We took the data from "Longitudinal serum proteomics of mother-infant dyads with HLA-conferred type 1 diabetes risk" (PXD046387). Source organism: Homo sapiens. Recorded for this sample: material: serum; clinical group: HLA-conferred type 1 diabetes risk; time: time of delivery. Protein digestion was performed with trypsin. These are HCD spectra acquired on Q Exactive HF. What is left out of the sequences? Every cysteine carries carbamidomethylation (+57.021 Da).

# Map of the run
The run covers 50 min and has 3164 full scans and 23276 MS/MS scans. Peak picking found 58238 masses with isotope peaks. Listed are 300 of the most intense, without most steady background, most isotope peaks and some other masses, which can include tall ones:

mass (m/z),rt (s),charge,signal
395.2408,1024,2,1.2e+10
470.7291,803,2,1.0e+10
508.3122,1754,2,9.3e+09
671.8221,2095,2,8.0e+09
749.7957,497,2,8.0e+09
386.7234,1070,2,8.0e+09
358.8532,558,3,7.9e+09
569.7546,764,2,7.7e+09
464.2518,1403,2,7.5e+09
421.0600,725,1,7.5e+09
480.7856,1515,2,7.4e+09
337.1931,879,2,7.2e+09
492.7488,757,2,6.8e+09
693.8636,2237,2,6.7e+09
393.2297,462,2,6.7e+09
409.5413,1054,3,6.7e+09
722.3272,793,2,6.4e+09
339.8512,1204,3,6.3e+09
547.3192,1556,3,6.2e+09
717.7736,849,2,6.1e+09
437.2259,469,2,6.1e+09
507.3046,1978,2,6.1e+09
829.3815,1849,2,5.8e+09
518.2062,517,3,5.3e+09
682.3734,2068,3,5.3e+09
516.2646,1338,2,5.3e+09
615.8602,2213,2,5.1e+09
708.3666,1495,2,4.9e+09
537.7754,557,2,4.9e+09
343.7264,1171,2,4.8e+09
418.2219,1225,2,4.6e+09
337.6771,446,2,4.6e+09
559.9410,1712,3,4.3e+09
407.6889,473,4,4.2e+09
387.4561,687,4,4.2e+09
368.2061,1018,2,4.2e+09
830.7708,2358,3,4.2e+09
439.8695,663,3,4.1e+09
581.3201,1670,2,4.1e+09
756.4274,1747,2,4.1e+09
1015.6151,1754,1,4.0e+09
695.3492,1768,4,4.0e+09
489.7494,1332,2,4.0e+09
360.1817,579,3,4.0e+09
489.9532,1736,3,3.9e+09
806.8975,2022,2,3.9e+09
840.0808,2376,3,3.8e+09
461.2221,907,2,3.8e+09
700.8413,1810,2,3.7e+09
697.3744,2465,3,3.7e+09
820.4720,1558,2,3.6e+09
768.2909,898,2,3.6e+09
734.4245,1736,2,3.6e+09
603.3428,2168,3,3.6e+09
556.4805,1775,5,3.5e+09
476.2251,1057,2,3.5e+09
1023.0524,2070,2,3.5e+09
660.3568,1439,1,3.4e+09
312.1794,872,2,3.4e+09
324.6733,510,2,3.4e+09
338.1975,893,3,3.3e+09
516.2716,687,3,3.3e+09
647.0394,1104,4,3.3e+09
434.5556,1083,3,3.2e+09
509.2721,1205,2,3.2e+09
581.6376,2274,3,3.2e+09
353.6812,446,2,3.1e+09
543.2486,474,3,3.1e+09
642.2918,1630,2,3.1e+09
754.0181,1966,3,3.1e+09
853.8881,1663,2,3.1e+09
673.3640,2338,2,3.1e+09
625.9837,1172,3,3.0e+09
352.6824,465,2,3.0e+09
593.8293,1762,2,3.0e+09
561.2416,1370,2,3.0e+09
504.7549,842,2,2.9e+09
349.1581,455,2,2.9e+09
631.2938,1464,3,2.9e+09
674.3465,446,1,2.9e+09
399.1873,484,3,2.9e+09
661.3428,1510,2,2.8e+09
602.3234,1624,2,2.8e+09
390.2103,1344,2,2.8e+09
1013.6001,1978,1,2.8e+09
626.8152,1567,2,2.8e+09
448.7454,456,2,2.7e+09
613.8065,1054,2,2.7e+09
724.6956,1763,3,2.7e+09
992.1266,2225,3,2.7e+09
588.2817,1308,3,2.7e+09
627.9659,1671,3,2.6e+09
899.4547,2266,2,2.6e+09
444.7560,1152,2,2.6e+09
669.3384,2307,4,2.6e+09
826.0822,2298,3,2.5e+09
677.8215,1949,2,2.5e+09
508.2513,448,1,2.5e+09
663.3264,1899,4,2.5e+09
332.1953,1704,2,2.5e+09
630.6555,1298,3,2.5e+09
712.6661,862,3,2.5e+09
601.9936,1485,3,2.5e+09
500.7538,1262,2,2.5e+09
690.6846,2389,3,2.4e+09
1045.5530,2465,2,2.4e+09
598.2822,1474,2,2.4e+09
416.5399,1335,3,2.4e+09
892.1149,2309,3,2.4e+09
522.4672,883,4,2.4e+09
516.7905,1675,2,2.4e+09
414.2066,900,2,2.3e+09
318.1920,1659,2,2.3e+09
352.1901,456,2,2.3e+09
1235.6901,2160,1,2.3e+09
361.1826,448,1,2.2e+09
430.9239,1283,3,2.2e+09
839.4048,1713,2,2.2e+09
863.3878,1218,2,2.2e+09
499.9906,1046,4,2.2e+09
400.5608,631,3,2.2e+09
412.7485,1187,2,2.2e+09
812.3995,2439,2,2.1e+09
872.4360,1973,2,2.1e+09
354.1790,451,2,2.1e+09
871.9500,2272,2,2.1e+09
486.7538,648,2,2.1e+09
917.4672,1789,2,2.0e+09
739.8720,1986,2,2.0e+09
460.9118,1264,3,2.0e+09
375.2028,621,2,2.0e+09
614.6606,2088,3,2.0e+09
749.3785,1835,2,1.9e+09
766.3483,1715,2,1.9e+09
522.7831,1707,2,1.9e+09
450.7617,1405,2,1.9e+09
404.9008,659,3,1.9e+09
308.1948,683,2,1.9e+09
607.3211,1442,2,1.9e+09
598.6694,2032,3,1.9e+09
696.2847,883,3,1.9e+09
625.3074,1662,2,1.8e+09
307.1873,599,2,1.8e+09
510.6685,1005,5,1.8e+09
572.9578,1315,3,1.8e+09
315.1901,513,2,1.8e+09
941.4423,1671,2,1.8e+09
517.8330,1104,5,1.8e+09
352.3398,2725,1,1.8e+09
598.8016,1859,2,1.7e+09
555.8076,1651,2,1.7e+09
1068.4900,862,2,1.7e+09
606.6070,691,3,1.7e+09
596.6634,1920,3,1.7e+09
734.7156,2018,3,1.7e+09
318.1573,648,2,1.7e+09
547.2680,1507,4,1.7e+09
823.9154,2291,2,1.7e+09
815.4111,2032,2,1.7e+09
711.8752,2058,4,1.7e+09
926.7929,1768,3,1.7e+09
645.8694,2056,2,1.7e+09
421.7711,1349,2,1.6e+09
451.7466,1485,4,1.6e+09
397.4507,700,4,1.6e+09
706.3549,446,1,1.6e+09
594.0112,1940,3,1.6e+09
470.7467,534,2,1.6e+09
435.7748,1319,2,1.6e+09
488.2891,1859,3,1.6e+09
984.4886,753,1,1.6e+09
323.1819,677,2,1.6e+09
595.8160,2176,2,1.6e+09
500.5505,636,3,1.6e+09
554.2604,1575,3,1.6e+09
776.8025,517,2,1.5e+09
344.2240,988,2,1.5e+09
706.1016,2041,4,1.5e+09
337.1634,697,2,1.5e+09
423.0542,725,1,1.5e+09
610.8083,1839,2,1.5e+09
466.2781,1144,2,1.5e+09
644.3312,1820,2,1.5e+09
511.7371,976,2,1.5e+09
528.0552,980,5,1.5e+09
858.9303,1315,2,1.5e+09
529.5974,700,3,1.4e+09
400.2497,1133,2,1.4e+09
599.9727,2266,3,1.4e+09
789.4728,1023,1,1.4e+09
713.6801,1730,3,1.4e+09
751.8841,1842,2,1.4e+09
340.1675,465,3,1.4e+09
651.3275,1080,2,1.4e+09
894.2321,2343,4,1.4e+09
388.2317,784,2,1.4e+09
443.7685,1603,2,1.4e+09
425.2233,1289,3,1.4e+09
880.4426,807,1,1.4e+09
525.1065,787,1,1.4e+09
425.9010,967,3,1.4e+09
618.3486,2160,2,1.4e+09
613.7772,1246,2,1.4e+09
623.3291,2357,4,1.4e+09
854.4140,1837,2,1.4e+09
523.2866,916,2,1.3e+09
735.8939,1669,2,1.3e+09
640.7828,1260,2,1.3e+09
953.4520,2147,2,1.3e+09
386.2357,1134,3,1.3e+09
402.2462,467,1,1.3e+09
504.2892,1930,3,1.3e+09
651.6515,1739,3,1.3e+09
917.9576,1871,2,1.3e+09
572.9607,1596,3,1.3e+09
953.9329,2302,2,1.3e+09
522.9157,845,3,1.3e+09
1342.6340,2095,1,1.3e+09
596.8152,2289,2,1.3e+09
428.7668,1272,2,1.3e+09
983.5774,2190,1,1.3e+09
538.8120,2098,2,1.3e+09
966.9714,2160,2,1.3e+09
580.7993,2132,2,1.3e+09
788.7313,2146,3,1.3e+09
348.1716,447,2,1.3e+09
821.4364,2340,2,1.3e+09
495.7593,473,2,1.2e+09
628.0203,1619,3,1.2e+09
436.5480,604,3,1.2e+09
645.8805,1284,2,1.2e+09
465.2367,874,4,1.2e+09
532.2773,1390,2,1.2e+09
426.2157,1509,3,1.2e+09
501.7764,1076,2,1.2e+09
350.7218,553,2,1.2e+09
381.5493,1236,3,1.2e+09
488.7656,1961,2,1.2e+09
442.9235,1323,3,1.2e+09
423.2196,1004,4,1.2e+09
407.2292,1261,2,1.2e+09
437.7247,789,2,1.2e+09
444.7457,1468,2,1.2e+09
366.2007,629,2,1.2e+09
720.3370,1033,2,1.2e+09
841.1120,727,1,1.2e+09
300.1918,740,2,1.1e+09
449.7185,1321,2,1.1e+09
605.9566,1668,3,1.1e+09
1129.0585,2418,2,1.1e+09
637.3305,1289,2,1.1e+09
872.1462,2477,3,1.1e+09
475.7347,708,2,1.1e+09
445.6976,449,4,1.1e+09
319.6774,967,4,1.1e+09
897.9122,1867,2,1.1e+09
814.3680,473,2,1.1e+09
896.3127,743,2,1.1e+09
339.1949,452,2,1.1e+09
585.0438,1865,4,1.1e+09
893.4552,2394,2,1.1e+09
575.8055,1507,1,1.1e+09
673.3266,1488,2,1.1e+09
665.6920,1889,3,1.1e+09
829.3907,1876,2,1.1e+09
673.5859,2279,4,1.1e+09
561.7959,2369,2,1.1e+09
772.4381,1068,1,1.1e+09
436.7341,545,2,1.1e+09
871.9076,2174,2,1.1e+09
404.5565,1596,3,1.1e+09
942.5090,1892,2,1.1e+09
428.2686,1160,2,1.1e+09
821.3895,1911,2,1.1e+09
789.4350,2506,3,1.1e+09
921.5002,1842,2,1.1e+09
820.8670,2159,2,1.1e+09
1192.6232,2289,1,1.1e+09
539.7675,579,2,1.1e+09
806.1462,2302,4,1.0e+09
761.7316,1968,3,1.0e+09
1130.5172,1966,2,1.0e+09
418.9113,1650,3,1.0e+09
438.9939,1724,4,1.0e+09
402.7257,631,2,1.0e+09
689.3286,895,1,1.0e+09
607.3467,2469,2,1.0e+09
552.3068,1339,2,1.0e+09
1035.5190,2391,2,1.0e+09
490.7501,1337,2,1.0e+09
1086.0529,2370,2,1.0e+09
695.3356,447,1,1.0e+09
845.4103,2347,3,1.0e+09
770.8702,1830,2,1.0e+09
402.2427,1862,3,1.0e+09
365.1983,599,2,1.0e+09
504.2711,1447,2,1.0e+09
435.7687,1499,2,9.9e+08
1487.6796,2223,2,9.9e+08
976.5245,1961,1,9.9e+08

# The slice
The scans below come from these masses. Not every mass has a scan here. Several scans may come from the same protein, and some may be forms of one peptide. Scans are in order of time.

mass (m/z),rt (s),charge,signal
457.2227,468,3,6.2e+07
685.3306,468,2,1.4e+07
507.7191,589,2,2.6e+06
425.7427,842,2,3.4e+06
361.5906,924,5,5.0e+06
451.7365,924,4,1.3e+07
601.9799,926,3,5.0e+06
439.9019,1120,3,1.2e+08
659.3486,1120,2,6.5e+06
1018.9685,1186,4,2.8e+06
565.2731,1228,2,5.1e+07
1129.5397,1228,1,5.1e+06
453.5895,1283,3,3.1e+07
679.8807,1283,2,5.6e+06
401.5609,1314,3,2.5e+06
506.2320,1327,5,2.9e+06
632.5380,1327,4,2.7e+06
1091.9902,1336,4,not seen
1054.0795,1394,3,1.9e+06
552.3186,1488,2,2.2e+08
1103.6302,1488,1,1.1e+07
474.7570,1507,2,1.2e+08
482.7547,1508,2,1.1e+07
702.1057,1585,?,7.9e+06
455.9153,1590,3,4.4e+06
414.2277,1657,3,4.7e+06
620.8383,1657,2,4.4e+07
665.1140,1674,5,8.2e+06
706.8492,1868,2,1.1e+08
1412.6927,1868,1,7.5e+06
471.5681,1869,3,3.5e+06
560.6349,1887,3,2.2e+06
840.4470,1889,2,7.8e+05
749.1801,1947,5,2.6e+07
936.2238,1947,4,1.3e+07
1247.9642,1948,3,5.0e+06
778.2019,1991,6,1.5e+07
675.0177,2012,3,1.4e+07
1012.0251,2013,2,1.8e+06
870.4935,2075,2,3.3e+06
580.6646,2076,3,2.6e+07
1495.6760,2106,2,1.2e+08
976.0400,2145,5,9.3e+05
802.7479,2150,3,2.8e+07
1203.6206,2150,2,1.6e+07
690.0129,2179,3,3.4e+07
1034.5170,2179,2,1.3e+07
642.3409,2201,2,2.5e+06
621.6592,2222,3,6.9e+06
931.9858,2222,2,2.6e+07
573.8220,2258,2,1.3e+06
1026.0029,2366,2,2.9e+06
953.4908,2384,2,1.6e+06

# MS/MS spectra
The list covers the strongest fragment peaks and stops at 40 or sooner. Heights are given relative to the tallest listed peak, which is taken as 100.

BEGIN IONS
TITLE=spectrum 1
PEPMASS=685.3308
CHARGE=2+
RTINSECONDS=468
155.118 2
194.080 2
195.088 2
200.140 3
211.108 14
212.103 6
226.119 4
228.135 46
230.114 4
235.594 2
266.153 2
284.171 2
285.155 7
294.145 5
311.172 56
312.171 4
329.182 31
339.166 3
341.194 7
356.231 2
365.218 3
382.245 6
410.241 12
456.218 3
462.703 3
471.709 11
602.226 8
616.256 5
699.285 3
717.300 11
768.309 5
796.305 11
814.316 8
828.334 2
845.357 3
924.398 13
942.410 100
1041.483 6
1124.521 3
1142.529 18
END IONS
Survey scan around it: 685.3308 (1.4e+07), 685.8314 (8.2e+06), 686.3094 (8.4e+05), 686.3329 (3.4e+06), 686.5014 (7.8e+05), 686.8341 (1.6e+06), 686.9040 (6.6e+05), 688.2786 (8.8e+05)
Hits:
1) VQTVPQTCDGHK (99%)
Protein: Pregnancy zone protein (PZP, P20742)
Fragment assignments:
ion	m/z
internal GH	195.088
a2	200.140
b2-17	211.108
internal QT-18	212.103
internal PQ	226.119
b2	228.135
internal QT	230.114
y2	284.171
b3-18	311.172
b3	329.182
y3	341.194
b4-18	410.241
y4	456.218
y8-18^2	462.703
y8^2	471.709
internal PQTCD	602.226
y5	616.256
y6-18	699.285
y6	717.300
y7-17	828.334
y7	845.357
y8-18	924.398
y8	942.410
y9	1041.483
y10-18	1124.521
y10	1142.529

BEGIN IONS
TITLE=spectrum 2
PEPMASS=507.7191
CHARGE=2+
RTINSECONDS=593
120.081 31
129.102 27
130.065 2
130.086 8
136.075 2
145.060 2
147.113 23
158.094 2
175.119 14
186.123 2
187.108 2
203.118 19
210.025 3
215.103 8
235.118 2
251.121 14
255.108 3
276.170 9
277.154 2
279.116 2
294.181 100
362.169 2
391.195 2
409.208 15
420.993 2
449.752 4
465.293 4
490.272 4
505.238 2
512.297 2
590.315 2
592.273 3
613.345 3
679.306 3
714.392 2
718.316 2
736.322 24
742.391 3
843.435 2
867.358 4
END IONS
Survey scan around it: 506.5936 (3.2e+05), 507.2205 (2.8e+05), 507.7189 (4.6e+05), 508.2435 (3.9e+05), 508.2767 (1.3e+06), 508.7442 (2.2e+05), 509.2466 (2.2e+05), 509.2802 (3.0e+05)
Hits:
1) FMGSSSGADR (99%)
Protein: Immunoglobulin lambda variable 4-3 (IGLV4-3, A0A075B6K6)
Fragment assignments:
ion	m/z
imm(F)	120.081
y1-17	158.094
y1	175.119
a2	251.121
b2	279.116
y5	505.238
y6	592.273
y7	679.306
y8-18	718.316
y8	736.322
y9	867.358

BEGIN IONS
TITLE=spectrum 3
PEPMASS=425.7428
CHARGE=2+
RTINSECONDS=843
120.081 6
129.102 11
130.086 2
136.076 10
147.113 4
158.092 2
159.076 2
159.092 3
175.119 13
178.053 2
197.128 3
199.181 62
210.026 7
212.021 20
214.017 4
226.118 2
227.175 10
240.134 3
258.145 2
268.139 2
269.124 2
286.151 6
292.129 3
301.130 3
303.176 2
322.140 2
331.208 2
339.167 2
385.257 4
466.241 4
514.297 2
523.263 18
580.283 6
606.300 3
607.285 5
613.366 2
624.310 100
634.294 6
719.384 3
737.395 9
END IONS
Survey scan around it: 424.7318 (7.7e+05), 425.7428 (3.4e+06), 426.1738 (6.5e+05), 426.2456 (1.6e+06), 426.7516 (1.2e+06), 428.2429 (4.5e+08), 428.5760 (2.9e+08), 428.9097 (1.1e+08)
Hits:
1) LITGYQR (99%)
Protein: Pregnancy zone protein (PZP, P20742)
Fragment assignments:
ion	m/z
imm(Y)	136.076
y1-17	158.092
internal TG	159.076
y1	175.119
a2	199.181
b2	227.175
y2-17	286.151
internal YQ	292.129
y2	303.176
internal TGY	322.140
y3	466.241
y4	523.263
y5-18	606.300
y5-17	607.285
y5	624.310
y6-18	719.384
y6	737.395

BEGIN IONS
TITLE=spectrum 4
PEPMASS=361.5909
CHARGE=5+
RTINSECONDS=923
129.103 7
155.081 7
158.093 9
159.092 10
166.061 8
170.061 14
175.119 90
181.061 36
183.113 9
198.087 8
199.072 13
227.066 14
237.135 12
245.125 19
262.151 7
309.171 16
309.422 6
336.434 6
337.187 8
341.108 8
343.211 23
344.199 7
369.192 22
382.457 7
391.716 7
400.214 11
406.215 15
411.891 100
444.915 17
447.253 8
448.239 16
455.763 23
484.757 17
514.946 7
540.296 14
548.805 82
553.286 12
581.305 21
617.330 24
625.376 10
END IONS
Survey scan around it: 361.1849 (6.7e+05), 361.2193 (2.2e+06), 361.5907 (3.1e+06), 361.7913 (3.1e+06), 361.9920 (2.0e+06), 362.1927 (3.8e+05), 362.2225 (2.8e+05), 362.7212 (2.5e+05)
Hits:
1) EDNLVHWERPQRPK (90%)
Protein: Pregnancy zone protein (PZP, P20742)
Fragment assignments:
ion	m/z
y1-18	129.103
imm(W)	159.092
b2-18	227.066
internal VH	237.135
b3-18	341.108
y9^3	411.891
y10^3	444.915
y7-17^2	447.253
y7^2	455.763
y8-17^2	540.296
y8^2	548.805
y9^2	617.330
y5	625.376

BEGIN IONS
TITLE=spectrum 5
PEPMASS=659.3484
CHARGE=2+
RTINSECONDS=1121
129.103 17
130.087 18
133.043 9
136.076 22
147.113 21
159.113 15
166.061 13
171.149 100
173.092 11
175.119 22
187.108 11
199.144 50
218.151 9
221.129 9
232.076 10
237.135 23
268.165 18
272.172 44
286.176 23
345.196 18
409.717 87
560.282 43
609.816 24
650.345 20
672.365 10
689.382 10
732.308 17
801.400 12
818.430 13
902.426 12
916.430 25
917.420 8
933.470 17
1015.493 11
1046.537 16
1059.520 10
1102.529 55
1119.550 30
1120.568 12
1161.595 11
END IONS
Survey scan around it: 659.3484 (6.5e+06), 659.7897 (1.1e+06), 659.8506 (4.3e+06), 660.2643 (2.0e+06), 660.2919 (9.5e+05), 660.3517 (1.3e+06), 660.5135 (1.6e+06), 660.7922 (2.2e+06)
Hits:
1) VVSVDENFRPR (99%)
Protein: Pregnancy zone protein (PZP, P20742)
Fragment assignments:
ion	m/z
internal VS-28	159.113
a2	171.149
y1	175.119
internal VS	187.108
b2	199.144
b3-18	268.165
y2	272.172
b3	286.176
y5^2	345.196
y6^2	409.717
y9^2	560.282
y10^2	609.816
prec-18^2	650.345
y5-17	672.365
y5	689.382
y6-17	801.400
y6	818.430
y7-17	916.430
y8-17	1015.493
b9	1046.537
y9-17	1102.529
y9	1119.550

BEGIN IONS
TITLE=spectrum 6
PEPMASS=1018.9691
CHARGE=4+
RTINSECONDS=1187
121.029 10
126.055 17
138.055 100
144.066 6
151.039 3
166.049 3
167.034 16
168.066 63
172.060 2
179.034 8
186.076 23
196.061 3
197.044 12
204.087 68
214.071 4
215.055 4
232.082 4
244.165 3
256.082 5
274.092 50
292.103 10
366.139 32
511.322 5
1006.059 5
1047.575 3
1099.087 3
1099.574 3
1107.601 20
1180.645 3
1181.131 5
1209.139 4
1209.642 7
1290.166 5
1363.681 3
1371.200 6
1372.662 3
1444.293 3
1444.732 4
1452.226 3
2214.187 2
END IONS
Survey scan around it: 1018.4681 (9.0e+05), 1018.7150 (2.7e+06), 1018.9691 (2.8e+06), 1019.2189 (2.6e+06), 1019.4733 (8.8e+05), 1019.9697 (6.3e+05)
Hits: no confident match

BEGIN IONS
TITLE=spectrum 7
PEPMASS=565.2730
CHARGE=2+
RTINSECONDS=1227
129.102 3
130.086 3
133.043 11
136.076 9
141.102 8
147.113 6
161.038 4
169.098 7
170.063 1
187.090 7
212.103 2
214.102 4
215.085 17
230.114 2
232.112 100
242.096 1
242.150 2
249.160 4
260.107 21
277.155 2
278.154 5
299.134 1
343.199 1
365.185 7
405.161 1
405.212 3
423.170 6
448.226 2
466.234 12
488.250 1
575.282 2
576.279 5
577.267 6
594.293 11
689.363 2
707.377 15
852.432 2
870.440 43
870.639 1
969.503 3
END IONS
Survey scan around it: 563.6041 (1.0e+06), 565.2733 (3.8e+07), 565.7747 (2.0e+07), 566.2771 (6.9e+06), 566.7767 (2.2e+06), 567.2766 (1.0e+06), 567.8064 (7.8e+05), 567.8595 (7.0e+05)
Hits:
1) CVYLQTSMK (99%)
Protein: Pregnancy zone protein (PZP, P20742)
Fragment assignments:
ion	m/z
y1-18	129.102
y1-17	130.086
a1	133.043
imm(Y)	136.076
y1	147.113
internal QT-18	212.103
internal QT	230.114
a2	232.112
b2-18	242.096
internal LQ	242.150
internal YL-28	249.160
b2	260.107
internal YL	277.155
y2	278.154
internal LQT	343.199
y3	365.185
b3-18	405.161
internal YLQ	405.212
b3	423.170
y4-18	448.226
y4	466.234
y5-18	576.279
y5-17	577.267
y5	594.293
y6-18	689.363
y6	707.377
y7-18	852.432
y7	870.440
y8	969.503

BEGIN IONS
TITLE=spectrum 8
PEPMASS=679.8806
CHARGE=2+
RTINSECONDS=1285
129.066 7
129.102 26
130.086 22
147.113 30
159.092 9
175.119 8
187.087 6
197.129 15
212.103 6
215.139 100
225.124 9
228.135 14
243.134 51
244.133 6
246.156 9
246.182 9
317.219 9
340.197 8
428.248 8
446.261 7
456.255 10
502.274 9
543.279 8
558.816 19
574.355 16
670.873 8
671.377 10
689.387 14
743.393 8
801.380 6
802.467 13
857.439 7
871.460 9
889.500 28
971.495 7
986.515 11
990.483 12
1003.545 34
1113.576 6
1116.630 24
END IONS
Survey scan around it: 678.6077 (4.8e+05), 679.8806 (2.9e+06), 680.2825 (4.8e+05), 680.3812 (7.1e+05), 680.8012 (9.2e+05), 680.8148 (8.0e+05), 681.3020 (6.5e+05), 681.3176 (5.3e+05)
Hits:
1) EILNSLDKEAVK (99%)
Protein: Pregnancy zone protein (PZP, P20742)
Fragment assignments:
ion	m/z
y1-18	129.102
y1-17	130.086
y1	147.113
a2	215.139
b2-18	225.124
internal LN	228.135
b2	243.134
y2	246.182
y3	317.219
y4-18	428.248
y4	446.261
y9^2	502.274
y10^2	558.816
y5	574.355
prec-18^2	670.873
prec-18^2+i	671.377
y6	689.387
y7	802.467
y8	889.500
y9-17	986.515
y9	1003.545
b10	1113.576
y10	1116.630

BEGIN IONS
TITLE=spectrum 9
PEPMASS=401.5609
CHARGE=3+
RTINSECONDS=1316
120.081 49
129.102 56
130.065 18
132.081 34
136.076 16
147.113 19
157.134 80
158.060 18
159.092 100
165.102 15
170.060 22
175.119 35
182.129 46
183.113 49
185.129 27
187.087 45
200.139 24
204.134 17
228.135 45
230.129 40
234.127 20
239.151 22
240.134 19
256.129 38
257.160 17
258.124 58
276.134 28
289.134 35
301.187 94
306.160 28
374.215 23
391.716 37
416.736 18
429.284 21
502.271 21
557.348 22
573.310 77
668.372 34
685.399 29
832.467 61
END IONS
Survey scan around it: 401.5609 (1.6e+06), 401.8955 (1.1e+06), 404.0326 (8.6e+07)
Hits:
1) LAWFQQKPGK (99%)
Protein: Immunoglobulin kappa variable 1-16 (IGKV1-16, P04430) (or a close relative)
Fragment assignments:
ion	m/z
imm(F)	120.081
y1-18	129.102
y1	147.113
a2	157.134
imm(W)	159.092
b2	185.129
y2	204.134
y3	301.187
y7^2	416.736
y4	429.284
y6-17	668.372
y6	685.399
y7	832.467

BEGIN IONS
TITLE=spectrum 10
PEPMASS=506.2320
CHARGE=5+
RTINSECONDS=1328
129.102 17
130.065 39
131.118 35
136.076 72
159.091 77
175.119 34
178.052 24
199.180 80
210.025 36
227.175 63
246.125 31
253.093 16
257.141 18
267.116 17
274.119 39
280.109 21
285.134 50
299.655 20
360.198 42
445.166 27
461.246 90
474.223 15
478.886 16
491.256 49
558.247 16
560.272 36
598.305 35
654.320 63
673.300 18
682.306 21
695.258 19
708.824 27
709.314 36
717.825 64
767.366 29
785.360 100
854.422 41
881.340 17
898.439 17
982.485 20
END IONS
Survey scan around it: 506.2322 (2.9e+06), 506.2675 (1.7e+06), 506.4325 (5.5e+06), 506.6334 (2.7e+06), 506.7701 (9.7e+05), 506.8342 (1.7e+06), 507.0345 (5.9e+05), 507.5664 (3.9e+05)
Hits:
1) LCFHYSWVAEDHQGAQHTANR (99%)
Protein: Pregnancy zone protein (PZP, P20742)
Fragment assignments:
ion	m/z
imm(Y)	136.076
imm(W)	159.091
y1	175.119
a2	246.125
internal DH	253.093
internal FH-28	257.141
b2	274.119
internal FH	285.134
y5^2	299.655
y3	360.198
internal CFH	445.166
y4	461.246
y13^3	478.886
b4	558.247
y10^2	560.272
y5	598.305
y12-18^2	673.300
y12^2	682.306
y13-18^2	708.824
y13-17^2	709.314
y13^2	717.825
y14^2	767.366
y8	854.422
y9	982.485

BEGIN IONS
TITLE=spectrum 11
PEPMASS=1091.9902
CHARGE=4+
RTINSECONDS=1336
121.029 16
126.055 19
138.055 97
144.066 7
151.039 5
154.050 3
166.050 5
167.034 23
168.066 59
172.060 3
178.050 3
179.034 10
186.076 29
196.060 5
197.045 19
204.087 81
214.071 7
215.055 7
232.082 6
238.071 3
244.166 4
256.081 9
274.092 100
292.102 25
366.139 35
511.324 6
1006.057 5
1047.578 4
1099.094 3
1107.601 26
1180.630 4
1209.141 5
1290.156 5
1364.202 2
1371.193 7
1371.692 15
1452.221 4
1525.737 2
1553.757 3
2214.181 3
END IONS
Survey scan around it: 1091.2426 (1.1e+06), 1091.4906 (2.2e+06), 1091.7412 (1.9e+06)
Hits: unidentified

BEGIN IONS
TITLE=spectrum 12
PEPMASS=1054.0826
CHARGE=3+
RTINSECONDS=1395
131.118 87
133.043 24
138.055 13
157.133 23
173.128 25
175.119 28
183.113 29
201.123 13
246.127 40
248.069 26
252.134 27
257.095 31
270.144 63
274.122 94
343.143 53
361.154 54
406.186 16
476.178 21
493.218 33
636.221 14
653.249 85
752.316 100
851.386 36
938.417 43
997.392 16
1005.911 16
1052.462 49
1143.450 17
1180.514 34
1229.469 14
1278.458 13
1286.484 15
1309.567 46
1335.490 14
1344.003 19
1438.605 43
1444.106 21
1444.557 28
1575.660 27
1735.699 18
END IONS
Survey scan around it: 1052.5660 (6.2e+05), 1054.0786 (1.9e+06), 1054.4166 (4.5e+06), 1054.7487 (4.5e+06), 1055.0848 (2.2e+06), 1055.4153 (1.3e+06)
Hits:
1) LCSLDNGDCDQFCHEEQNSVVCSCAR (99%)
Protein: Coagulation factor X (F10, P00742)
Fragment assignments:
ion	m/z
imm(C(cam))	133.043
internal SL-28	173.128
y1	175.119
internal SL-18	183.113
internal SL	201.123
a2	246.127
internal CS	248.069
b2	274.122
b3-18	343.143
b3	361.154
y3	406.186
internal CSLD	476.178
y4	493.218
y5-17	636.221
y5	653.249
y6	752.316
y7	851.386
y8	938.417
y16-17^2	997.392
y16^2	1005.911
y9	1052.462
y18^2	1143.450
y10	1180.514
y20^2	1229.469
y21^2	1286.484
y11	1309.567
y22-17^2	1335.490
y22^2	1344.003
y12	1438.605
y13	1575.660
y14	1735.699

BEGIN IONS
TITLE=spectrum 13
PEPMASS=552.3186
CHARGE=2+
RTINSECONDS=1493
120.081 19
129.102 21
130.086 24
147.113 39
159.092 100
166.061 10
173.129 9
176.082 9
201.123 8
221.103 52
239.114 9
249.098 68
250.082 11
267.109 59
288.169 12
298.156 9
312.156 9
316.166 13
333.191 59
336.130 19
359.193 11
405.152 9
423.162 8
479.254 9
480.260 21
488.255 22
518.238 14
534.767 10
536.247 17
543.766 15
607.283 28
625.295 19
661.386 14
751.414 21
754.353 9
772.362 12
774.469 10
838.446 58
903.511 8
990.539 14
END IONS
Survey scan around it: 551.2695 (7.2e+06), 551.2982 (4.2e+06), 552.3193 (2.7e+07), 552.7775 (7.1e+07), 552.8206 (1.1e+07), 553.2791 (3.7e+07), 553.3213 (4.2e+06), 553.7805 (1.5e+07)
Hits:
1) ISEITNIVSK (99%)
Protein: Pregnancy zone protein (PZP, P20742)
Fragment assignments:
ion	m/z
y1-18	129.102
y1-17	130.086
y1	147.113
a2	173.129
b2	201.123
b3-18	312.156
y6	661.386
y7	774.469
y8	903.511
y9	990.539
Further peaks fit a co-eluting peptide: EHSSLAFWK, 2+, precursor 552.78. Ions: b2 267.109, y2 333.191, y3 480.260, b6 625.295, y6 751.414, b7 772.362, y7 838.446

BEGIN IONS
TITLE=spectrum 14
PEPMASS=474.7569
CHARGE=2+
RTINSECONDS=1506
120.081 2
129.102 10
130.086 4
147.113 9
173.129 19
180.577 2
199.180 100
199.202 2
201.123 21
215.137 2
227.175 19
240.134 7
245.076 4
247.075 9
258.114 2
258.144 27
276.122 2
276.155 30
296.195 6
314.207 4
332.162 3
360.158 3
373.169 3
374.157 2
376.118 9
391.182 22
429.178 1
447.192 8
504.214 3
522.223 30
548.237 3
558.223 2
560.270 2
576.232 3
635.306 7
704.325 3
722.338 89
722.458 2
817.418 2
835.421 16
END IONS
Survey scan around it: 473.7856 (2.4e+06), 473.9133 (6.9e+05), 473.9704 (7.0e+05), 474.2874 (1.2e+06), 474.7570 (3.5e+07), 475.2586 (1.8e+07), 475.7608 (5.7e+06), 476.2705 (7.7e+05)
Hits:
1) IISIMDEK (99%)
Protein: Pregnancy zone protein (PZP, P20742)
Fragment assignments:
ion	m/z
y1-18	129.102
y1-17	130.086
y1	147.113
internal IS-28	173.129
a2	199.180
internal IS	201.123
b2	227.175
internal DE	245.076
internal MD	247.075
y2-18	258.144
y2	276.155
b3-18	296.195
b3	314.207
internal SIM	332.162
internal IMD	360.158
y3-18	373.169
y3-17	374.157
internal MDE	376.118
y3	391.182
internal SIMD	447.192
y4-18	504.214
y4	522.223
y5	635.306
y6-18	704.325
y6	722.338
y7-18	817.418
y7	835.421

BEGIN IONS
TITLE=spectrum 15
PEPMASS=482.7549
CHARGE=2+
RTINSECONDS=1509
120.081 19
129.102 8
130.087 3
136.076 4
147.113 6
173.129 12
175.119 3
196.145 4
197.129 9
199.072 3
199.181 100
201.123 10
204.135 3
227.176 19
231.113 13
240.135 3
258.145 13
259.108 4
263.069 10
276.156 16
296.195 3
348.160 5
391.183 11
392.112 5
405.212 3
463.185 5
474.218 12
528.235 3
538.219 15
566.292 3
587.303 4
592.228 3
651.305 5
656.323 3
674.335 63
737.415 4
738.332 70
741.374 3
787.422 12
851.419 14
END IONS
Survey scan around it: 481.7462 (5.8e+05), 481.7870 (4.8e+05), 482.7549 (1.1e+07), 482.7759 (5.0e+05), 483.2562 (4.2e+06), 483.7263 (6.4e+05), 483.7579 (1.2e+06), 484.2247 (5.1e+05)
Compared with scan 14, this peptide measures about 16.00 Da heavier. Recurring here: that scan's b2, y1, y2 and y3. Shifted by that mass: scan 14's y4 to 538.219, y5 to 651.305, y6 to 738.332, y7 to 851.419.
Hits:
1) IISIM[+15.9949]DEK (99%)
Protein: Pregnancy zone protein (PZP, P20742)
Fragment assignments:
ion	m/z
y1-18	129.102
y1-17	130.087
y1	147.113
internal IS-28	173.129
a2	199.181
internal IS	201.123
b2	227.176
y2-18	258.145
internal M[+15.9949]D	263.069
y2	276.156
b3-18	296.195
internal SIM[+15.9949]	348.160
y3	391.183
internal M[+15.9949]DE	392.112
internal SIM[+15.9949]D	463.185
y4-64	474.218
y4	538.219
y5-64	587.303
y5	651.305
y6-64	674.335
y6	738.332
y7-64	787.422
y7	851.419

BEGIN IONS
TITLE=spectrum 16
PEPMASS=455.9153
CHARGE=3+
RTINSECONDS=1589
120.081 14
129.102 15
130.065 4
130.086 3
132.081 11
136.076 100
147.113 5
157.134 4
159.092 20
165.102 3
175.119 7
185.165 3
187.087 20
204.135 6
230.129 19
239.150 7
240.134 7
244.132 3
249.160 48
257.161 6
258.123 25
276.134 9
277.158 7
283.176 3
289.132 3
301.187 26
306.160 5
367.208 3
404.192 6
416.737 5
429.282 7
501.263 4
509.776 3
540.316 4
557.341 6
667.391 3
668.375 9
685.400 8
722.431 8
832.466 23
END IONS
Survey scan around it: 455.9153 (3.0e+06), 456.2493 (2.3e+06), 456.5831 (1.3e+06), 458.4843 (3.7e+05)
Against scan 9, the neutral mass is about 163.06 Da heavier. Recurring here: that scan's y1, y2, y3, y4, y6, y7 and y7^2.
Hits:
1) YLAWFQQKPGK (99%)
Protein: Immunoglobulin kappa variable 1-16 (IGKV1-16, P04430) (or a close relative)
Fragment assignments:
ion	m/z
imm(F)	120.081
y1-18	129.102
y1-17	130.086
imm(Y)	136.076
y1	147.113
imm(W)	159.092
y2	204.135
internal AW-28	230.129
a2	249.160
internal QK	257.161
internal AW	258.123
internal FQ	276.134
b2	277.158
y3-18	283.176
y3	301.187
internal FQQ	404.192
y7^2	416.737
y4	429.282
y8-17^2	501.263
y8^2	509.776
y5-17	540.316
y5	557.341
y6-17	668.375
y6	685.400
y7	832.466

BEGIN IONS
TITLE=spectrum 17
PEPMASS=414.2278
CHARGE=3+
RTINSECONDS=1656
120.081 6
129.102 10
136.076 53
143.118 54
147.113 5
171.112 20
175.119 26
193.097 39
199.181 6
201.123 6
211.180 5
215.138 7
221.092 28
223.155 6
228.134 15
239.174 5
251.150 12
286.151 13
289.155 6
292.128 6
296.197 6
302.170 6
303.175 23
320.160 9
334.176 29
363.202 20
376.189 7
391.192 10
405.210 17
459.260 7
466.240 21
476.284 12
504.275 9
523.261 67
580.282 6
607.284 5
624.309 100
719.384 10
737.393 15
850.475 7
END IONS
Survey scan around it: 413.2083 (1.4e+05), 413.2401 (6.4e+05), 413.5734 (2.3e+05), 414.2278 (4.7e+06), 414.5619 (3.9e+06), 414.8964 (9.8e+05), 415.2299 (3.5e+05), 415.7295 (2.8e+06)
Relative to scan 3, the neutral mass is about 390.19 Da heavier. The peaks in common include that scan's y1, y2, y3, y4, y5 and y6.
Hits:
1) AVGYLITGYQR (99%)
Protein: Pregnancy zone protein (PZP, P20742)
Fragment assignments:
ion	m/z
imm(Y)	136.076
a2	143.118
b2	171.112
y1	175.119
internal GY-28	193.097
internal IT	215.138
internal GY	221.092
b3	228.134
y2-17	286.151
internal YQ	292.128
y2	303.175
internal VGY	320.160
internal GYL	334.176
a4	363.202
b4	391.192
y3	466.240
y4	523.261
y5-17	607.284
y5	624.309
y6-18	719.384
y6	737.393
y7	850.475

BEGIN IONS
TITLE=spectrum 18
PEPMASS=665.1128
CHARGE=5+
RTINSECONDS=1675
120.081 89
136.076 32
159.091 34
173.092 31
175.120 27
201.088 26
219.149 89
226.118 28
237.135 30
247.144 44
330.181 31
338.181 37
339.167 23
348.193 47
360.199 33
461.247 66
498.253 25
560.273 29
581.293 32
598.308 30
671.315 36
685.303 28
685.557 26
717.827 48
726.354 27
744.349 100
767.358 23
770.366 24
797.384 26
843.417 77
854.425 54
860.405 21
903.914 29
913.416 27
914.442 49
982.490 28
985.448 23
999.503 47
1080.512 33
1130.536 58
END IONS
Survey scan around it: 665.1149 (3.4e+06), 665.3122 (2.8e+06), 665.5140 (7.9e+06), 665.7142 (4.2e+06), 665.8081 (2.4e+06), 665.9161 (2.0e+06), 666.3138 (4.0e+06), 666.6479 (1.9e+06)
Against scan 10, this peptide measures about 794.40 Da heavier. Shared peaks include scan 10's y3, y4, y5, y8, y9, y10^2, y13^2 and y14^2.
Hits:
1) VFTVHPNLCFHYSWVAEDHQGAQHTANR (99%)
Protein: Pregnancy zone protein (PZP, P20742)
Fragment assignments:
ion	m/z
imm(F)	120.081
imm(Y)	136.076
imm(W)	159.091
internal TA	173.092
y1	175.120
internal AE	201.088
a2	219.149
internal VH	237.135
b2	247.144
b3-18	330.181
internal TVH	338.181
b3	348.193
y3	360.199
y4	461.247
y10^2	560.273
y5	598.308
y13^2	717.827
y14^2	767.358
y8	854.425
y15^2	860.405
y16^2	903.914
y23^3	913.416
y9	982.490
y17^2	985.448

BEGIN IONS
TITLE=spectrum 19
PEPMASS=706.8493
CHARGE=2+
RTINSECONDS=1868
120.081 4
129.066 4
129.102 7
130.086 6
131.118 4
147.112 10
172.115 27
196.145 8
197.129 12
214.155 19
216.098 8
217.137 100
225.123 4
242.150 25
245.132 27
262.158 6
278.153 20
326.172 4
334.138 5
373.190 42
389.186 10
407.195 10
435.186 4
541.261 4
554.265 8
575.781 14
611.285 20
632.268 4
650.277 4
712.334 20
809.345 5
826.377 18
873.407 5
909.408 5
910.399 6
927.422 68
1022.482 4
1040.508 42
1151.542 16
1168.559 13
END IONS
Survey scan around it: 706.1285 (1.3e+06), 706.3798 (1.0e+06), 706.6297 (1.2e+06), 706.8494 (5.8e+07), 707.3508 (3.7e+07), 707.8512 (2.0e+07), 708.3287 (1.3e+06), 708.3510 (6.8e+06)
Hits:
1) MLQITNTGFEMK (99%)
Protein: Pregnancy zone protein (PZP, P20742)
Fragment assignments:
ion	m/z
imm(F)	120.081
y1-18	129.102
y1-17	130.086
y1	147.112
internal LQ-28	214.155
internal TN	216.098
a2	217.137
internal LQ	242.150
b2	245.132
y2	278.153
internal GFE	334.138
b3	373.190
y3-18	389.186
y3	407.195
internal TGFE	435.186
y4	554.265
y10-18^2	575.781
y5	611.285
y6	712.334
y7-17	809.345
y7	826.377
y8-18	909.408
y8-17	910.399
y8	927.422
y9	1040.508
y10-17	1151.542
y10	1168.559

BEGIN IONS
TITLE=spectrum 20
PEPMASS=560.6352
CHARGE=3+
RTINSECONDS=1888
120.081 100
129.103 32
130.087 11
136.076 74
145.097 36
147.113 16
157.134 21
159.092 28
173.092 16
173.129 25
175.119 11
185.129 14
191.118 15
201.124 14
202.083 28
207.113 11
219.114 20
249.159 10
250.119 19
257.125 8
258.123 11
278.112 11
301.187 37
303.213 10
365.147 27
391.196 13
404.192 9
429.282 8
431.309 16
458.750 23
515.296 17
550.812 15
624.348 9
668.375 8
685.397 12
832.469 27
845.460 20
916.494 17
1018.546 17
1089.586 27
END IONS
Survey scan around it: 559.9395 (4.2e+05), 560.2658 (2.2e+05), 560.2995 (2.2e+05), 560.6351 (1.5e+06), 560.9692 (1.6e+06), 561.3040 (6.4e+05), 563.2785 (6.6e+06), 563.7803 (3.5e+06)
Against scan 16, the neutral mass is about 314.16 Da heavier. Shared peaks include that scan's y1, y3, y4, y6 and y7.
Hits:
1) ISNYLAWFQQKPGK (99%)
Protein: Immunoglobulin kappa variable 1-16 (IGKV1-16, P04430) (or a close relative)
Fragment assignments:
ion	m/z
imm(F)	120.081
y1-18	129.103
y1-17	130.087
imm(Y)	136.076
y1	147.113
internal LA-28	157.134
imm(W)	159.092
a2	173.129
internal LA	185.129
b2	201.124
internal SN	202.083
internal NY-28	250.119
internal QQ	257.125
internal AW	258.123
internal NY	278.112
y3	301.187
internal SNY	365.147
internal NYL	391.196
internal FQQ	404.192
y4	429.282
y6-17	668.375
y6	685.397
y7	832.469
y8	1018.546
y9	1089.586

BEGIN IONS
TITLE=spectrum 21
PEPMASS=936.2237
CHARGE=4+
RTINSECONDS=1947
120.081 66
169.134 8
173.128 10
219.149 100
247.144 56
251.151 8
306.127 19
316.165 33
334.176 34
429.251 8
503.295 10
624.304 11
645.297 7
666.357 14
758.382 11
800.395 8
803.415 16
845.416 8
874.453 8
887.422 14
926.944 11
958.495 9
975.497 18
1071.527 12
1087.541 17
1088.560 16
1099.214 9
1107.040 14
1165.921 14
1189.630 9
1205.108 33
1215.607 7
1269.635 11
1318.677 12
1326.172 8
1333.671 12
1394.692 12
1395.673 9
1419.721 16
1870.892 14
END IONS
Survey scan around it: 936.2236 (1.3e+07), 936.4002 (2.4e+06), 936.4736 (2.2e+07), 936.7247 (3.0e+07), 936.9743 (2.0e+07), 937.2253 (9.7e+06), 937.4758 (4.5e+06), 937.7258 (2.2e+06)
Hits:
1) VFSLSGSYIHLEPVAGTLPCGHTETITAHYTLNR (99%)
Protein: Pregnancy zone protein (PZP, P20742)
Fragment assignments:
ion	m/z
imm(F)	120.081
a2	219.149
b2	247.144
internal IH	251.151
b3-18	316.165
b3	334.176
b4-18	429.251
y4	503.295
y16^3	624.304
y5	666.357
y6	803.415
y7	874.453
y15^2	887.422
y16-18^2	926.944
y8	975.497
y19^2	1071.527
y30^3	1099.214
y20^2	1107.040
y32^3	1165.921
y10	1189.630
y22^2	1205.108
y23^2	1269.635
y11	1318.677
y24^2	1326.172
b12	1333.671
y25^2	1394.692
y12	1419.721
y16	1870.892

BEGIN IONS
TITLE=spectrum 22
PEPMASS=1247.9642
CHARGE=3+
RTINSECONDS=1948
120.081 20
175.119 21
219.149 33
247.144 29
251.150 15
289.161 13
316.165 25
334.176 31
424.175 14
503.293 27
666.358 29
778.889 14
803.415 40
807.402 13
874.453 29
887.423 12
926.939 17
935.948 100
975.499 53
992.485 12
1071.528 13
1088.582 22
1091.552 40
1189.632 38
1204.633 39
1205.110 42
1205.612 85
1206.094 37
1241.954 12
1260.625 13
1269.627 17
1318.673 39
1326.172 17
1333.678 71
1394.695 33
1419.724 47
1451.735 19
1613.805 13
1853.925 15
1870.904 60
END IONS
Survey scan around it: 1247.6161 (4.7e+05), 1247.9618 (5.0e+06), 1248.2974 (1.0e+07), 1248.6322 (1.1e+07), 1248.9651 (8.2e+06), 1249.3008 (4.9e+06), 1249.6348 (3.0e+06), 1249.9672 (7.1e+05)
Same neutral mass as scan 21, in a different charge state and at about the same time. Recurring here: that scan's y12, y15^2, y16, y19^2, y22^2, y23^2, y24^2 and y25^2.
Hits:
1) VFSLSGSYIHLEPVAGTLPCGHTETITAHYTLNR (99%)
Protein: Pregnancy zone protein (PZP, P20742)
Fragment assignments:
ion	m/z
imm(F)	120.081
y1	175.119
a2	219.149
b2	247.144
internal IH	251.150
y2	289.161
b3-18	316.165
b3	334.176
y4	503.293
y5	666.358
y13^2	778.889
y6	803.415
y14^2	807.402
y7	874.453
y15^2	887.423
y16-18^2	926.939
y16^2	935.948
y8	975.499
y17^2	992.485
y19^2	1071.528
y9	1088.582
b10	1091.552
y10	1189.632
b11	1204.633
y22^2	1205.110
y22^2+i	1205.612
prec-18^3	1241.954
y23-18^2	1260.625
y23^2	1269.627
y11	1318.673
y24^2	1326.172
b12	1333.678
y25^2	1394.695
y12	1419.724
y14	1613.805
y16	1870.904

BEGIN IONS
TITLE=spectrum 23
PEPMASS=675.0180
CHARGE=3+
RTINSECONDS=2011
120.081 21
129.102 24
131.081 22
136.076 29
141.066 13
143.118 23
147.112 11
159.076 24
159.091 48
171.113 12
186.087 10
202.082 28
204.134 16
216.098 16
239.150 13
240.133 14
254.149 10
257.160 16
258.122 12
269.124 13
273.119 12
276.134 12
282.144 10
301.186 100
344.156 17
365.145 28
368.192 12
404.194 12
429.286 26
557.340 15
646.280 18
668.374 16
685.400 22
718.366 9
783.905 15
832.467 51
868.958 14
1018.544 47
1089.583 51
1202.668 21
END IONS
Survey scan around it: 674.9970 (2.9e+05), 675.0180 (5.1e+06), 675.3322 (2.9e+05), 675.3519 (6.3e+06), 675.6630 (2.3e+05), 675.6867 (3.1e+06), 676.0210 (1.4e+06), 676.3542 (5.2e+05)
Relative to scan 20, the neutral mass is about 343.15 Da heavier. Shared peaks include scan 20's y1, y3, y4, y6, y7, y8 and y9.
Hits:
1) ASQGISNYLAWFQQKPGK (99%)
Protein: Immunoglobulin kappa variable 1-16 (IGKV1-16, P04430)
Fragment assignments:
ion	m/z
imm(F)	120.081
y1-18	129.102
a2	131.081
imm(Y)	136.076
b2-18	141.066
internal GI-28	143.118
y1	147.112
b2	159.076
imm(W)	159.091
internal GI	171.113
internal QG	186.087
internal SN	202.082
y2	204.134
internal SQ	216.098
internal QK	257.160
internal AW	258.122
b3-18	269.124
internal SQG	273.119
internal FQ	276.134
y3	301.186
b4	344.156
internal SNY	365.145
internal FQQ	404.194
y4	429.286
y5	557.340
y6-17	668.374
y6	685.400
y13^2	783.905
y7	832.467
y15^2	868.958
y8	1018.544
y9	1089.583
y10	1202.668

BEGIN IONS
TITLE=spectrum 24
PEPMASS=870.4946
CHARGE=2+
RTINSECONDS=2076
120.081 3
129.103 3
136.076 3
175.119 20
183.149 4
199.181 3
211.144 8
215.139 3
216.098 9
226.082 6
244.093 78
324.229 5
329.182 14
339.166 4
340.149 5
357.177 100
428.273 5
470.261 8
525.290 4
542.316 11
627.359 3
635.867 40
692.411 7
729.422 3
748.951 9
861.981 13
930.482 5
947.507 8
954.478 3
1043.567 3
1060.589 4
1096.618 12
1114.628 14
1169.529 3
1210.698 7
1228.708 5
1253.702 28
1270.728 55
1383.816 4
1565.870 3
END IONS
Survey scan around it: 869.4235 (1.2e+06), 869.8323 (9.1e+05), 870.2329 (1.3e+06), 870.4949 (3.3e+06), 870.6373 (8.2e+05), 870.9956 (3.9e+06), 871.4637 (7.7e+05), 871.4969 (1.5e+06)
Hits:
1) NELIPLIYLENPRR (99%)
Protein: Pregnancy zone protein (PZP, P20742)
Fragment assignments:
ion	m/z
imm(Y)	136.076
y1	175.119
internal IP-28	183.149
internal IP	211.144
a2	216.098
b2-18	226.082
b2	244.093
internal LIP	324.229
a3	329.182
b3-18	339.166
b3-17	340.149
b3	357.177
y3	428.273
b4	470.261
y4-17	525.290
y4	542.316
y10-17^2	627.359
y10^2	635.867
y11^2	692.411
internal PLIYLE	729.422
y12^2	748.951
prec-17^2	861.981
y7-17	930.482
y7	947.507
y8-17	1043.567
y8	1060.589
y10-17	1253.702
y10	1270.728
y11	1383.816
b13	1565.870

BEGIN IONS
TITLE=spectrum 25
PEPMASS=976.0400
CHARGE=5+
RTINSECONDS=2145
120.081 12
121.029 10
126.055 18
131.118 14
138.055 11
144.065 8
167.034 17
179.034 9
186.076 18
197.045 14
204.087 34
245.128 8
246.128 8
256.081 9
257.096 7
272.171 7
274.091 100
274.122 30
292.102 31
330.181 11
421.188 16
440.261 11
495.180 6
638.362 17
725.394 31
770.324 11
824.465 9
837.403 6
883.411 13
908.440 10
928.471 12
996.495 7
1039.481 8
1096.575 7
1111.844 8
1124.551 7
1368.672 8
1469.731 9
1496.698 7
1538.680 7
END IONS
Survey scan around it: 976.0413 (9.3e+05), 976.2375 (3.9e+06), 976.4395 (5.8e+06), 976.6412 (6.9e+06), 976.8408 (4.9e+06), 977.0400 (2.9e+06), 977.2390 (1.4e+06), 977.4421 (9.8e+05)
Hits: no confident match

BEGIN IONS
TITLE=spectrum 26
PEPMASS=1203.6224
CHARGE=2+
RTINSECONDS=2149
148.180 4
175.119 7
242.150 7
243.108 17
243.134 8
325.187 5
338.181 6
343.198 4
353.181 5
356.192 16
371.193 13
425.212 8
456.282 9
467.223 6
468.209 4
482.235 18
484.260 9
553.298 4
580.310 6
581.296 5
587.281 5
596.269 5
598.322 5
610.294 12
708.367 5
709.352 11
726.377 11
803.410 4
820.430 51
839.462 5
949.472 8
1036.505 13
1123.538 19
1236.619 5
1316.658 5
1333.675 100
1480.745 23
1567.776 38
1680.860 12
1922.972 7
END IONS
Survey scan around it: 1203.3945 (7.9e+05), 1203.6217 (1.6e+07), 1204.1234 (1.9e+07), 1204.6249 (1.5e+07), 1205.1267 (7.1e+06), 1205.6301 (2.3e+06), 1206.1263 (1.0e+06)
Hits:
1) LEAGINQLSFPLSSEPIQGSYR (99%)
Protein: Pregnancy zone protein (PZP, P20742)
Fragment assignments:
ion	m/z
y1	175.119
internal QL	242.150
internal NQ	243.108
b2	243.134
y2	338.181
a4	343.198
b4-18	353.181
internal INQ	356.192
b4	371.193
y3	425.212
y4	482.235
b6-18	580.310
b6-17	581.296
b6	598.322
y5	610.294
b7-18	708.367
b7-17	709.352
b7	726.377
y7-17	803.410
y7	820.430
b8	839.462
y8	949.472
y9	1036.505
y10	1123.538
y11	1236.619
y12-17	1316.658
y12	1333.675
y13	1480.745
y14	1567.776
y15	1680.860
y17	1922.972

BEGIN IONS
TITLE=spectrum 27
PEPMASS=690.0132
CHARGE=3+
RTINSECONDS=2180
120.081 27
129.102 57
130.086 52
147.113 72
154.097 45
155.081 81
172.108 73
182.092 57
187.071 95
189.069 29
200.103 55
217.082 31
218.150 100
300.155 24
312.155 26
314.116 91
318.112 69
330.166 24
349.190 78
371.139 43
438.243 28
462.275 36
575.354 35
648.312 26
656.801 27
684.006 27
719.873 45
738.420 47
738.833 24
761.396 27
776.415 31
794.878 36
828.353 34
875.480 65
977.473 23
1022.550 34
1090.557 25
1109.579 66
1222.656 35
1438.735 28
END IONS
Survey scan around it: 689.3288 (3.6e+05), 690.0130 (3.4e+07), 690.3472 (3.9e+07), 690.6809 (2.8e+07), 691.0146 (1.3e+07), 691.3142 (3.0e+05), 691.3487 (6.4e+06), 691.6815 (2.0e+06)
Hits:
1) QAMGELSELSFHYLIMAK (99%)
Protein: Pregnancy zone protein (PZP, P20742)
Fragment assignments:
ion	m/z
imm(F)	120.081
y1-18	129.102
y1-17	130.086
y1	147.113
a2	172.108
b2-18	182.092
internal GE	187.071
internal MG	189.069
b2	200.103
internal SE	217.082
y2	218.150
internal GEL	300.155
internal ELS-18	312.155
b3-17	314.116
internal MGE	318.112
internal ELS	330.166
y3	349.190
b4-17	371.139
y7^2	438.243
y4	462.275
y5	575.354
b12-18^2	656.801
prec-18^3	684.006
y12^2	719.873
y6	738.420
b13-17^2	738.833
y13^2	776.415
b14-18^2	794.878
b8-18	828.353
y7	875.480
y8	1022.550
y9	1109.579
y10	1222.656
y12	1438.735

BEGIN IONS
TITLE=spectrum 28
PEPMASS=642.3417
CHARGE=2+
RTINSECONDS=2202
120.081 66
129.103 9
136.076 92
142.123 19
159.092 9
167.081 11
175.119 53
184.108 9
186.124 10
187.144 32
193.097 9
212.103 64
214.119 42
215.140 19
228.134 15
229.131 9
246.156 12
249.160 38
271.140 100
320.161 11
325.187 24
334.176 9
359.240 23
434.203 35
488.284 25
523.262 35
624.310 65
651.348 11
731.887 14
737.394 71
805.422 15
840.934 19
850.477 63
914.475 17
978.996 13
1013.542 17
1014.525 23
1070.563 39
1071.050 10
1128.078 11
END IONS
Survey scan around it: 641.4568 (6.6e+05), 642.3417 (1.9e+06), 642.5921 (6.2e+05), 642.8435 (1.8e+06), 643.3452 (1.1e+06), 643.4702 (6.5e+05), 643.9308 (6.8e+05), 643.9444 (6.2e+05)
Relative to scan 17, the neutral mass is about 43.01 Da heavier. Recurring here: that scan's y1, y4, y5, y6 and y7. Shifted by that mass: scan 17's b2 to 214.119, b3 to 271.140, b4 to 434.203.
Hits:
1) [+43.0058]-AVGYLITGYQR (80%)
Protein: Pregnancy zone protein (PZP, P20742), if the peptide is right
Fragment assignments:
ion	m/z
imm(Y)	136.076
y1	175.119
a2	186.124
internal IT-28	187.144
b2	214.119
internal IT	215.140
b3	271.140
internal VGY	320.161
internal GYL	334.176
b4	434.203
y4	523.262
y5	624.310
y6	737.394
y7	850.477
y8	1013.542
y9	1070.563

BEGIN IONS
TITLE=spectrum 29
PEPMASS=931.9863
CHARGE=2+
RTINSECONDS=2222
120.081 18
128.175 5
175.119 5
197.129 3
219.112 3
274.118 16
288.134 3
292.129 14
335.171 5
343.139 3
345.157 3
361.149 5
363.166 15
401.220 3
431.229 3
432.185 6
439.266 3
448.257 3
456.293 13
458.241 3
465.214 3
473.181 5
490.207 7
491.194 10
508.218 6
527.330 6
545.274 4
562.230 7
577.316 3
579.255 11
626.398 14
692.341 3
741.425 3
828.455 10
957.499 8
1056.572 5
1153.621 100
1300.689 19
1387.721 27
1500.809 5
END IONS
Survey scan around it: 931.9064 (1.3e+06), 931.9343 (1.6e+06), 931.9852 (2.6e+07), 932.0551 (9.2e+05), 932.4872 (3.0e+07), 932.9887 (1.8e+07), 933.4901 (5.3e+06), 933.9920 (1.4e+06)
Hits:
1) GSFALSFPVESDVAPIAR (99%)
Protein: Pregnancy zone protein (PZP, P20742)
Fragment assignments:
ion	m/z
imm(F)	120.081
y1	175.119
internal PV	197.129
internal FA	219.112
b3-18	274.118
b3	292.129
a4	335.171
b4-18	345.157
b4	363.166
internal SFPV	431.229
y4-17	439.266
y4	456.293
b5-18	458.241
y5	527.330
b6-18	545.274
y11^2	577.316
y6	626.398
b7-18	692.341
y7	741.425
y8	828.455
y9	957.499
y10	1056.572
y11	1153.621
y12	1300.689
y13	1387.721
y14	1500.809

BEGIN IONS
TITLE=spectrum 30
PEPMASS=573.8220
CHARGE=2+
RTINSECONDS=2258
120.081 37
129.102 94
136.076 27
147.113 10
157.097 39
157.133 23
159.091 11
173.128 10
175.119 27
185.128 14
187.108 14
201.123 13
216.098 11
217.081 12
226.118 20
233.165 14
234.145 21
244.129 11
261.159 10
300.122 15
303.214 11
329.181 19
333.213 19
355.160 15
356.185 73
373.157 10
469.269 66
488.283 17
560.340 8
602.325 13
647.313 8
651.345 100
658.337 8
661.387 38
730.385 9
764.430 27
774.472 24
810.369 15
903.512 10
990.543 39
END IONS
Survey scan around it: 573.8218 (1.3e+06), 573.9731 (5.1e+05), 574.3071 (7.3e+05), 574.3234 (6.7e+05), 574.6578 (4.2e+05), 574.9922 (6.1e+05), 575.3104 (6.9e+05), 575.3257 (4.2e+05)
Relative to scan 13, this peptide measures about 43.01 Da heavier. The peaks in common include scan 13's y1, y6, y7, y8 and y9. Moved by the same mass: scan 13's b2 to 244.129.
Hits:
1) [+43.0058]-ISEITNIVSK (85%)
Protein: Pregnancy zone protein (PZP, P20742)
Fragment assignments:
ion	m/z
a1	129.102
y1	147.113
b1	157.097
b2-18	226.118
y2	234.145
b2	244.129
internal ITN	329.181
y3	333.213
b3-18	355.160
y5	560.340
y6	661.387
y7	774.472
y8	903.512
y9	990.543

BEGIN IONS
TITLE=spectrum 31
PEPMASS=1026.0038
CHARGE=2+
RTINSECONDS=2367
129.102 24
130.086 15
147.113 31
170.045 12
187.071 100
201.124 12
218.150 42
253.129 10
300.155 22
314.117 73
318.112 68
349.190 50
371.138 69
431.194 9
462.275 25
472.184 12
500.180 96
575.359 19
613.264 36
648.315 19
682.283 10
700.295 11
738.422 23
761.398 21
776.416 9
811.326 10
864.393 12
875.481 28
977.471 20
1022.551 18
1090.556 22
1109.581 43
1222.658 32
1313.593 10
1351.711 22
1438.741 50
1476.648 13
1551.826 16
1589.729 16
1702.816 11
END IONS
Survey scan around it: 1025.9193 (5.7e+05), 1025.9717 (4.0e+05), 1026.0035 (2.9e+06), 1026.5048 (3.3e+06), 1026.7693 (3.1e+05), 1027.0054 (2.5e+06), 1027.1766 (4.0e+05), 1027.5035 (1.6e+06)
Compared with scan 27, this peptide measures about 17.02 Da lighter. Shared peaks include scan 27's y5, y6, y7, y8, y9, y10, y12 and y13^2.
Hits:
1) [-17.0265]-QAMGELSELSFHYLIMAK (99%)
Protein: Pregnancy zone protein (PZP, P20742)
Fragment assignments:
ion	m/z
y1-18	129.102
y1-17	130.086
y1	147.113
internal GE	187.071
y2-17	201.124
y2	218.150
internal GEL	300.155
b3	314.117
internal MGE	318.112
y3	349.190
b4	371.138
internal MGEL	431.194
y4	462.275
a5	472.184
b5	500.180
y5	575.359
b6	613.264
b7-18	682.283
b7	700.295
y6	738.422
y13^2	776.416
b8-18	811.326
y7	875.481
y8	1022.551
y9	1109.581
y10	1222.658
b12	1313.593
y11	1351.711
y12	1438.741
b13	1476.648
y13	1551.826
b14	1589.729
b15	1702.816

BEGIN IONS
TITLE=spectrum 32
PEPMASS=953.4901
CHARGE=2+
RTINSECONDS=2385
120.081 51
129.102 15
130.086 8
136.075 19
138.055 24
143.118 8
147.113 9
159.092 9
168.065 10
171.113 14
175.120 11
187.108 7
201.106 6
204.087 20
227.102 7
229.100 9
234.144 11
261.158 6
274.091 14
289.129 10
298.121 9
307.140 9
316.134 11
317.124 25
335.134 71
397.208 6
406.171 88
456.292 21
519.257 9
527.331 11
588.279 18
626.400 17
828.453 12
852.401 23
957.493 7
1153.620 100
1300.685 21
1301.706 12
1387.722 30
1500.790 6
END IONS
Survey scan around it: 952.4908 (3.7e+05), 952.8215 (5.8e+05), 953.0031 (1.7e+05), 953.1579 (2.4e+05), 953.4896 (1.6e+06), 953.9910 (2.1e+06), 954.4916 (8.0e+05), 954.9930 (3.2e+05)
Compared with scan 29, the neutral mass is about 43.01 Da heavier. Shared peaks include scan 29's y5, y6, y8, y9, y11, y12, y13 and y14. Shifted by that mass: that scan's b3 to 335.134, b4 to 406.171.
Hits:
1) [+43.0058]-GSFALSFPVESDVAPIAR (85%)
Protein: Pregnancy zone protein (PZP, P20742)
Fragment assignments:
ion	m/z
imm(F)	120.081
internal VA-28	143.118
internal VA	171.113
y1	175.120
a3	307.140
b3-18	317.124
b3	335.134
b4	406.171
y4	456.292
b5	519.257
y5	527.331
b6-18	588.279
y6	626.400
y8	828.453
y9	957.493
y11	1153.620
y12	1300.685
y13	1387.722
y14	1500.790

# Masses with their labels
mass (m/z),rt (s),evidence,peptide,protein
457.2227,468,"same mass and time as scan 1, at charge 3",VQTVPQTCDGHK,PZP
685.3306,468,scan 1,VQTVPQTCDGHK,PZP
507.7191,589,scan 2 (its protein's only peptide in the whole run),FMGSSSGADR,IGLV4-3 (rests on one peptide)
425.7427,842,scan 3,LITGYQR,PZP
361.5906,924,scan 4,EDNLVHWERPQRPK,PZP
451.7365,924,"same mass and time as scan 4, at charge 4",EDNLVHWERPQRPK,PZP
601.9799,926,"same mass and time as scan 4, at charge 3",EDNLVHWERPQRPK,PZP
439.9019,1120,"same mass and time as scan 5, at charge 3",VVSVDENFRPR,PZP
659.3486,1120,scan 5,VVSVDENFRPR,PZP
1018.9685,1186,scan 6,unknown,-
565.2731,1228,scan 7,CVYLQTSMK,PZP
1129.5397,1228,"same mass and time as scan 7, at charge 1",CVYLQTSMK,PZP
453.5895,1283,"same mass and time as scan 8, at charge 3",EILNSLDKEAVK,PZP
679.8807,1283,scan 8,EILNSLDKEAVK,PZP
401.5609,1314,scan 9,LAWFQQKPGK,IGKV1-16 (or a close relative)
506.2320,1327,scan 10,LCFHYSWVAEDHQGAQHTANR,PZP
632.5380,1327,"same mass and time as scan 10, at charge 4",LCFHYSWVAEDHQGAQHTANR,PZP
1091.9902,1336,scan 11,unknown,-
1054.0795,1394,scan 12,LCSLDNGDCDQFCHEEQNSVVCSCAR,F10
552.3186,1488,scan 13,ISEITNIVSK,PZP
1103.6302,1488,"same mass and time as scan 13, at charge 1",ISEITNIVSK,PZP
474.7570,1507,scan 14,IISIMDEK,PZP
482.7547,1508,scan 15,IISIM[+15.9949]DEK,PZP
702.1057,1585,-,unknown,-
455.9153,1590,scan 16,YLAWFQQKPGK,IGKV1-16 (or a close relative)
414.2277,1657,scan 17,AVGYLITGYQR,PZP
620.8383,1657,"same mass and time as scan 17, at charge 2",AVGYLITGYQR,PZP
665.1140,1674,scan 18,VFTVHPNLCFHYSWVAEDHQGAQHTANR,PZP
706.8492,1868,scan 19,MLQITNTGFEMK,PZP
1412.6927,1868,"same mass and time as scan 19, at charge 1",MLQITNTGFEMK,PZP
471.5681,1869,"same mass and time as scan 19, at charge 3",MLQITNTGFEMK,PZP
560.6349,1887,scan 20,ISNYLAWFQQKPGK,IGKV1-16 (or a close relative)
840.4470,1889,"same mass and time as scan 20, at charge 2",ISNYLAWFQQKPGK,IGKV1-16 (or a close relative)
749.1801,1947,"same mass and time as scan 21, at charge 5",VFSLSGSYIHLEPVAGTLPCGHTETITAHYTLNR,PZP
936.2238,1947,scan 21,VFSLSGSYIHLEPVAGTLPCGHTETITAHYTLNR,PZP
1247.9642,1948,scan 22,VFSLSGSYIHLEPVAGTLPCGHTETITAHYTLNR,PZP
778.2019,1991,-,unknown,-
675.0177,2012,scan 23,ASQGISNYLAWFQQKPGK,IGKV1-16
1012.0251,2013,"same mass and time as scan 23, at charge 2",ASQGISNYLAWFQQKPGK,IGKV1-16
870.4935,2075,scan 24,NELIPLIYLENPRR,PZP
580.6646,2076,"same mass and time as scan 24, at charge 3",NELIPLIYLENPRR,PZP
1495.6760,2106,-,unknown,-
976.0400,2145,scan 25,unknown,-
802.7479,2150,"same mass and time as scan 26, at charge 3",LEAGINQLSFPLSSEPIQGSYR,PZP
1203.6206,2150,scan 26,LEAGINQLSFPLSSEPIQGSYR,PZP
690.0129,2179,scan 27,QAMGELSELSFHYLIMAK,PZP
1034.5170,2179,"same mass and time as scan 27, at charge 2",QAMGELSELSFHYLIMAK,PZP
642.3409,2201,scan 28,[+43.0058]-AVGYLITGYQR (uncertain),"PZP, if the peptide is right"
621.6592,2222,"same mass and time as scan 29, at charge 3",GSFALSFPVESDVAPIAR,PZP
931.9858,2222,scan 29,GSFALSFPVESDVAPIAR,PZP
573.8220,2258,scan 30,[+43.0058]-ISEITNIVSK,PZP
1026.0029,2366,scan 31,[-17.0265]-QAMGELSELSFHYLIMAK,PZP
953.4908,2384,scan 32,[+43.0058]-GSFALSFPVESDVAPIAR,PZP

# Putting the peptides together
- Scans 1, 3, 4, 5, 7, 8, 10, 13, 14, 15, 17, 18, 19, 21, 22, 24, 26, 27, 29, 30, 31 and 32: 17 peptides of Pregnancy zone protein (PZP, P20742). These scans cover residues 147-171, 182-203, 237-244, 304-315, 336-345, 419-498, 518-535, 1010-1020, 1171-1196, 1327-1335 and 1351-1362 of its 1482 residues. Scan 28 may belong here too.
- Scans 9, 16, 20 and 23: 4 peptides of Immunoglobulin kappa variable 1-16 (IGKV1-16, P04430). These scans cover residues 47-64 of its 117 residues. 3 of the peptides could also come from a close relative.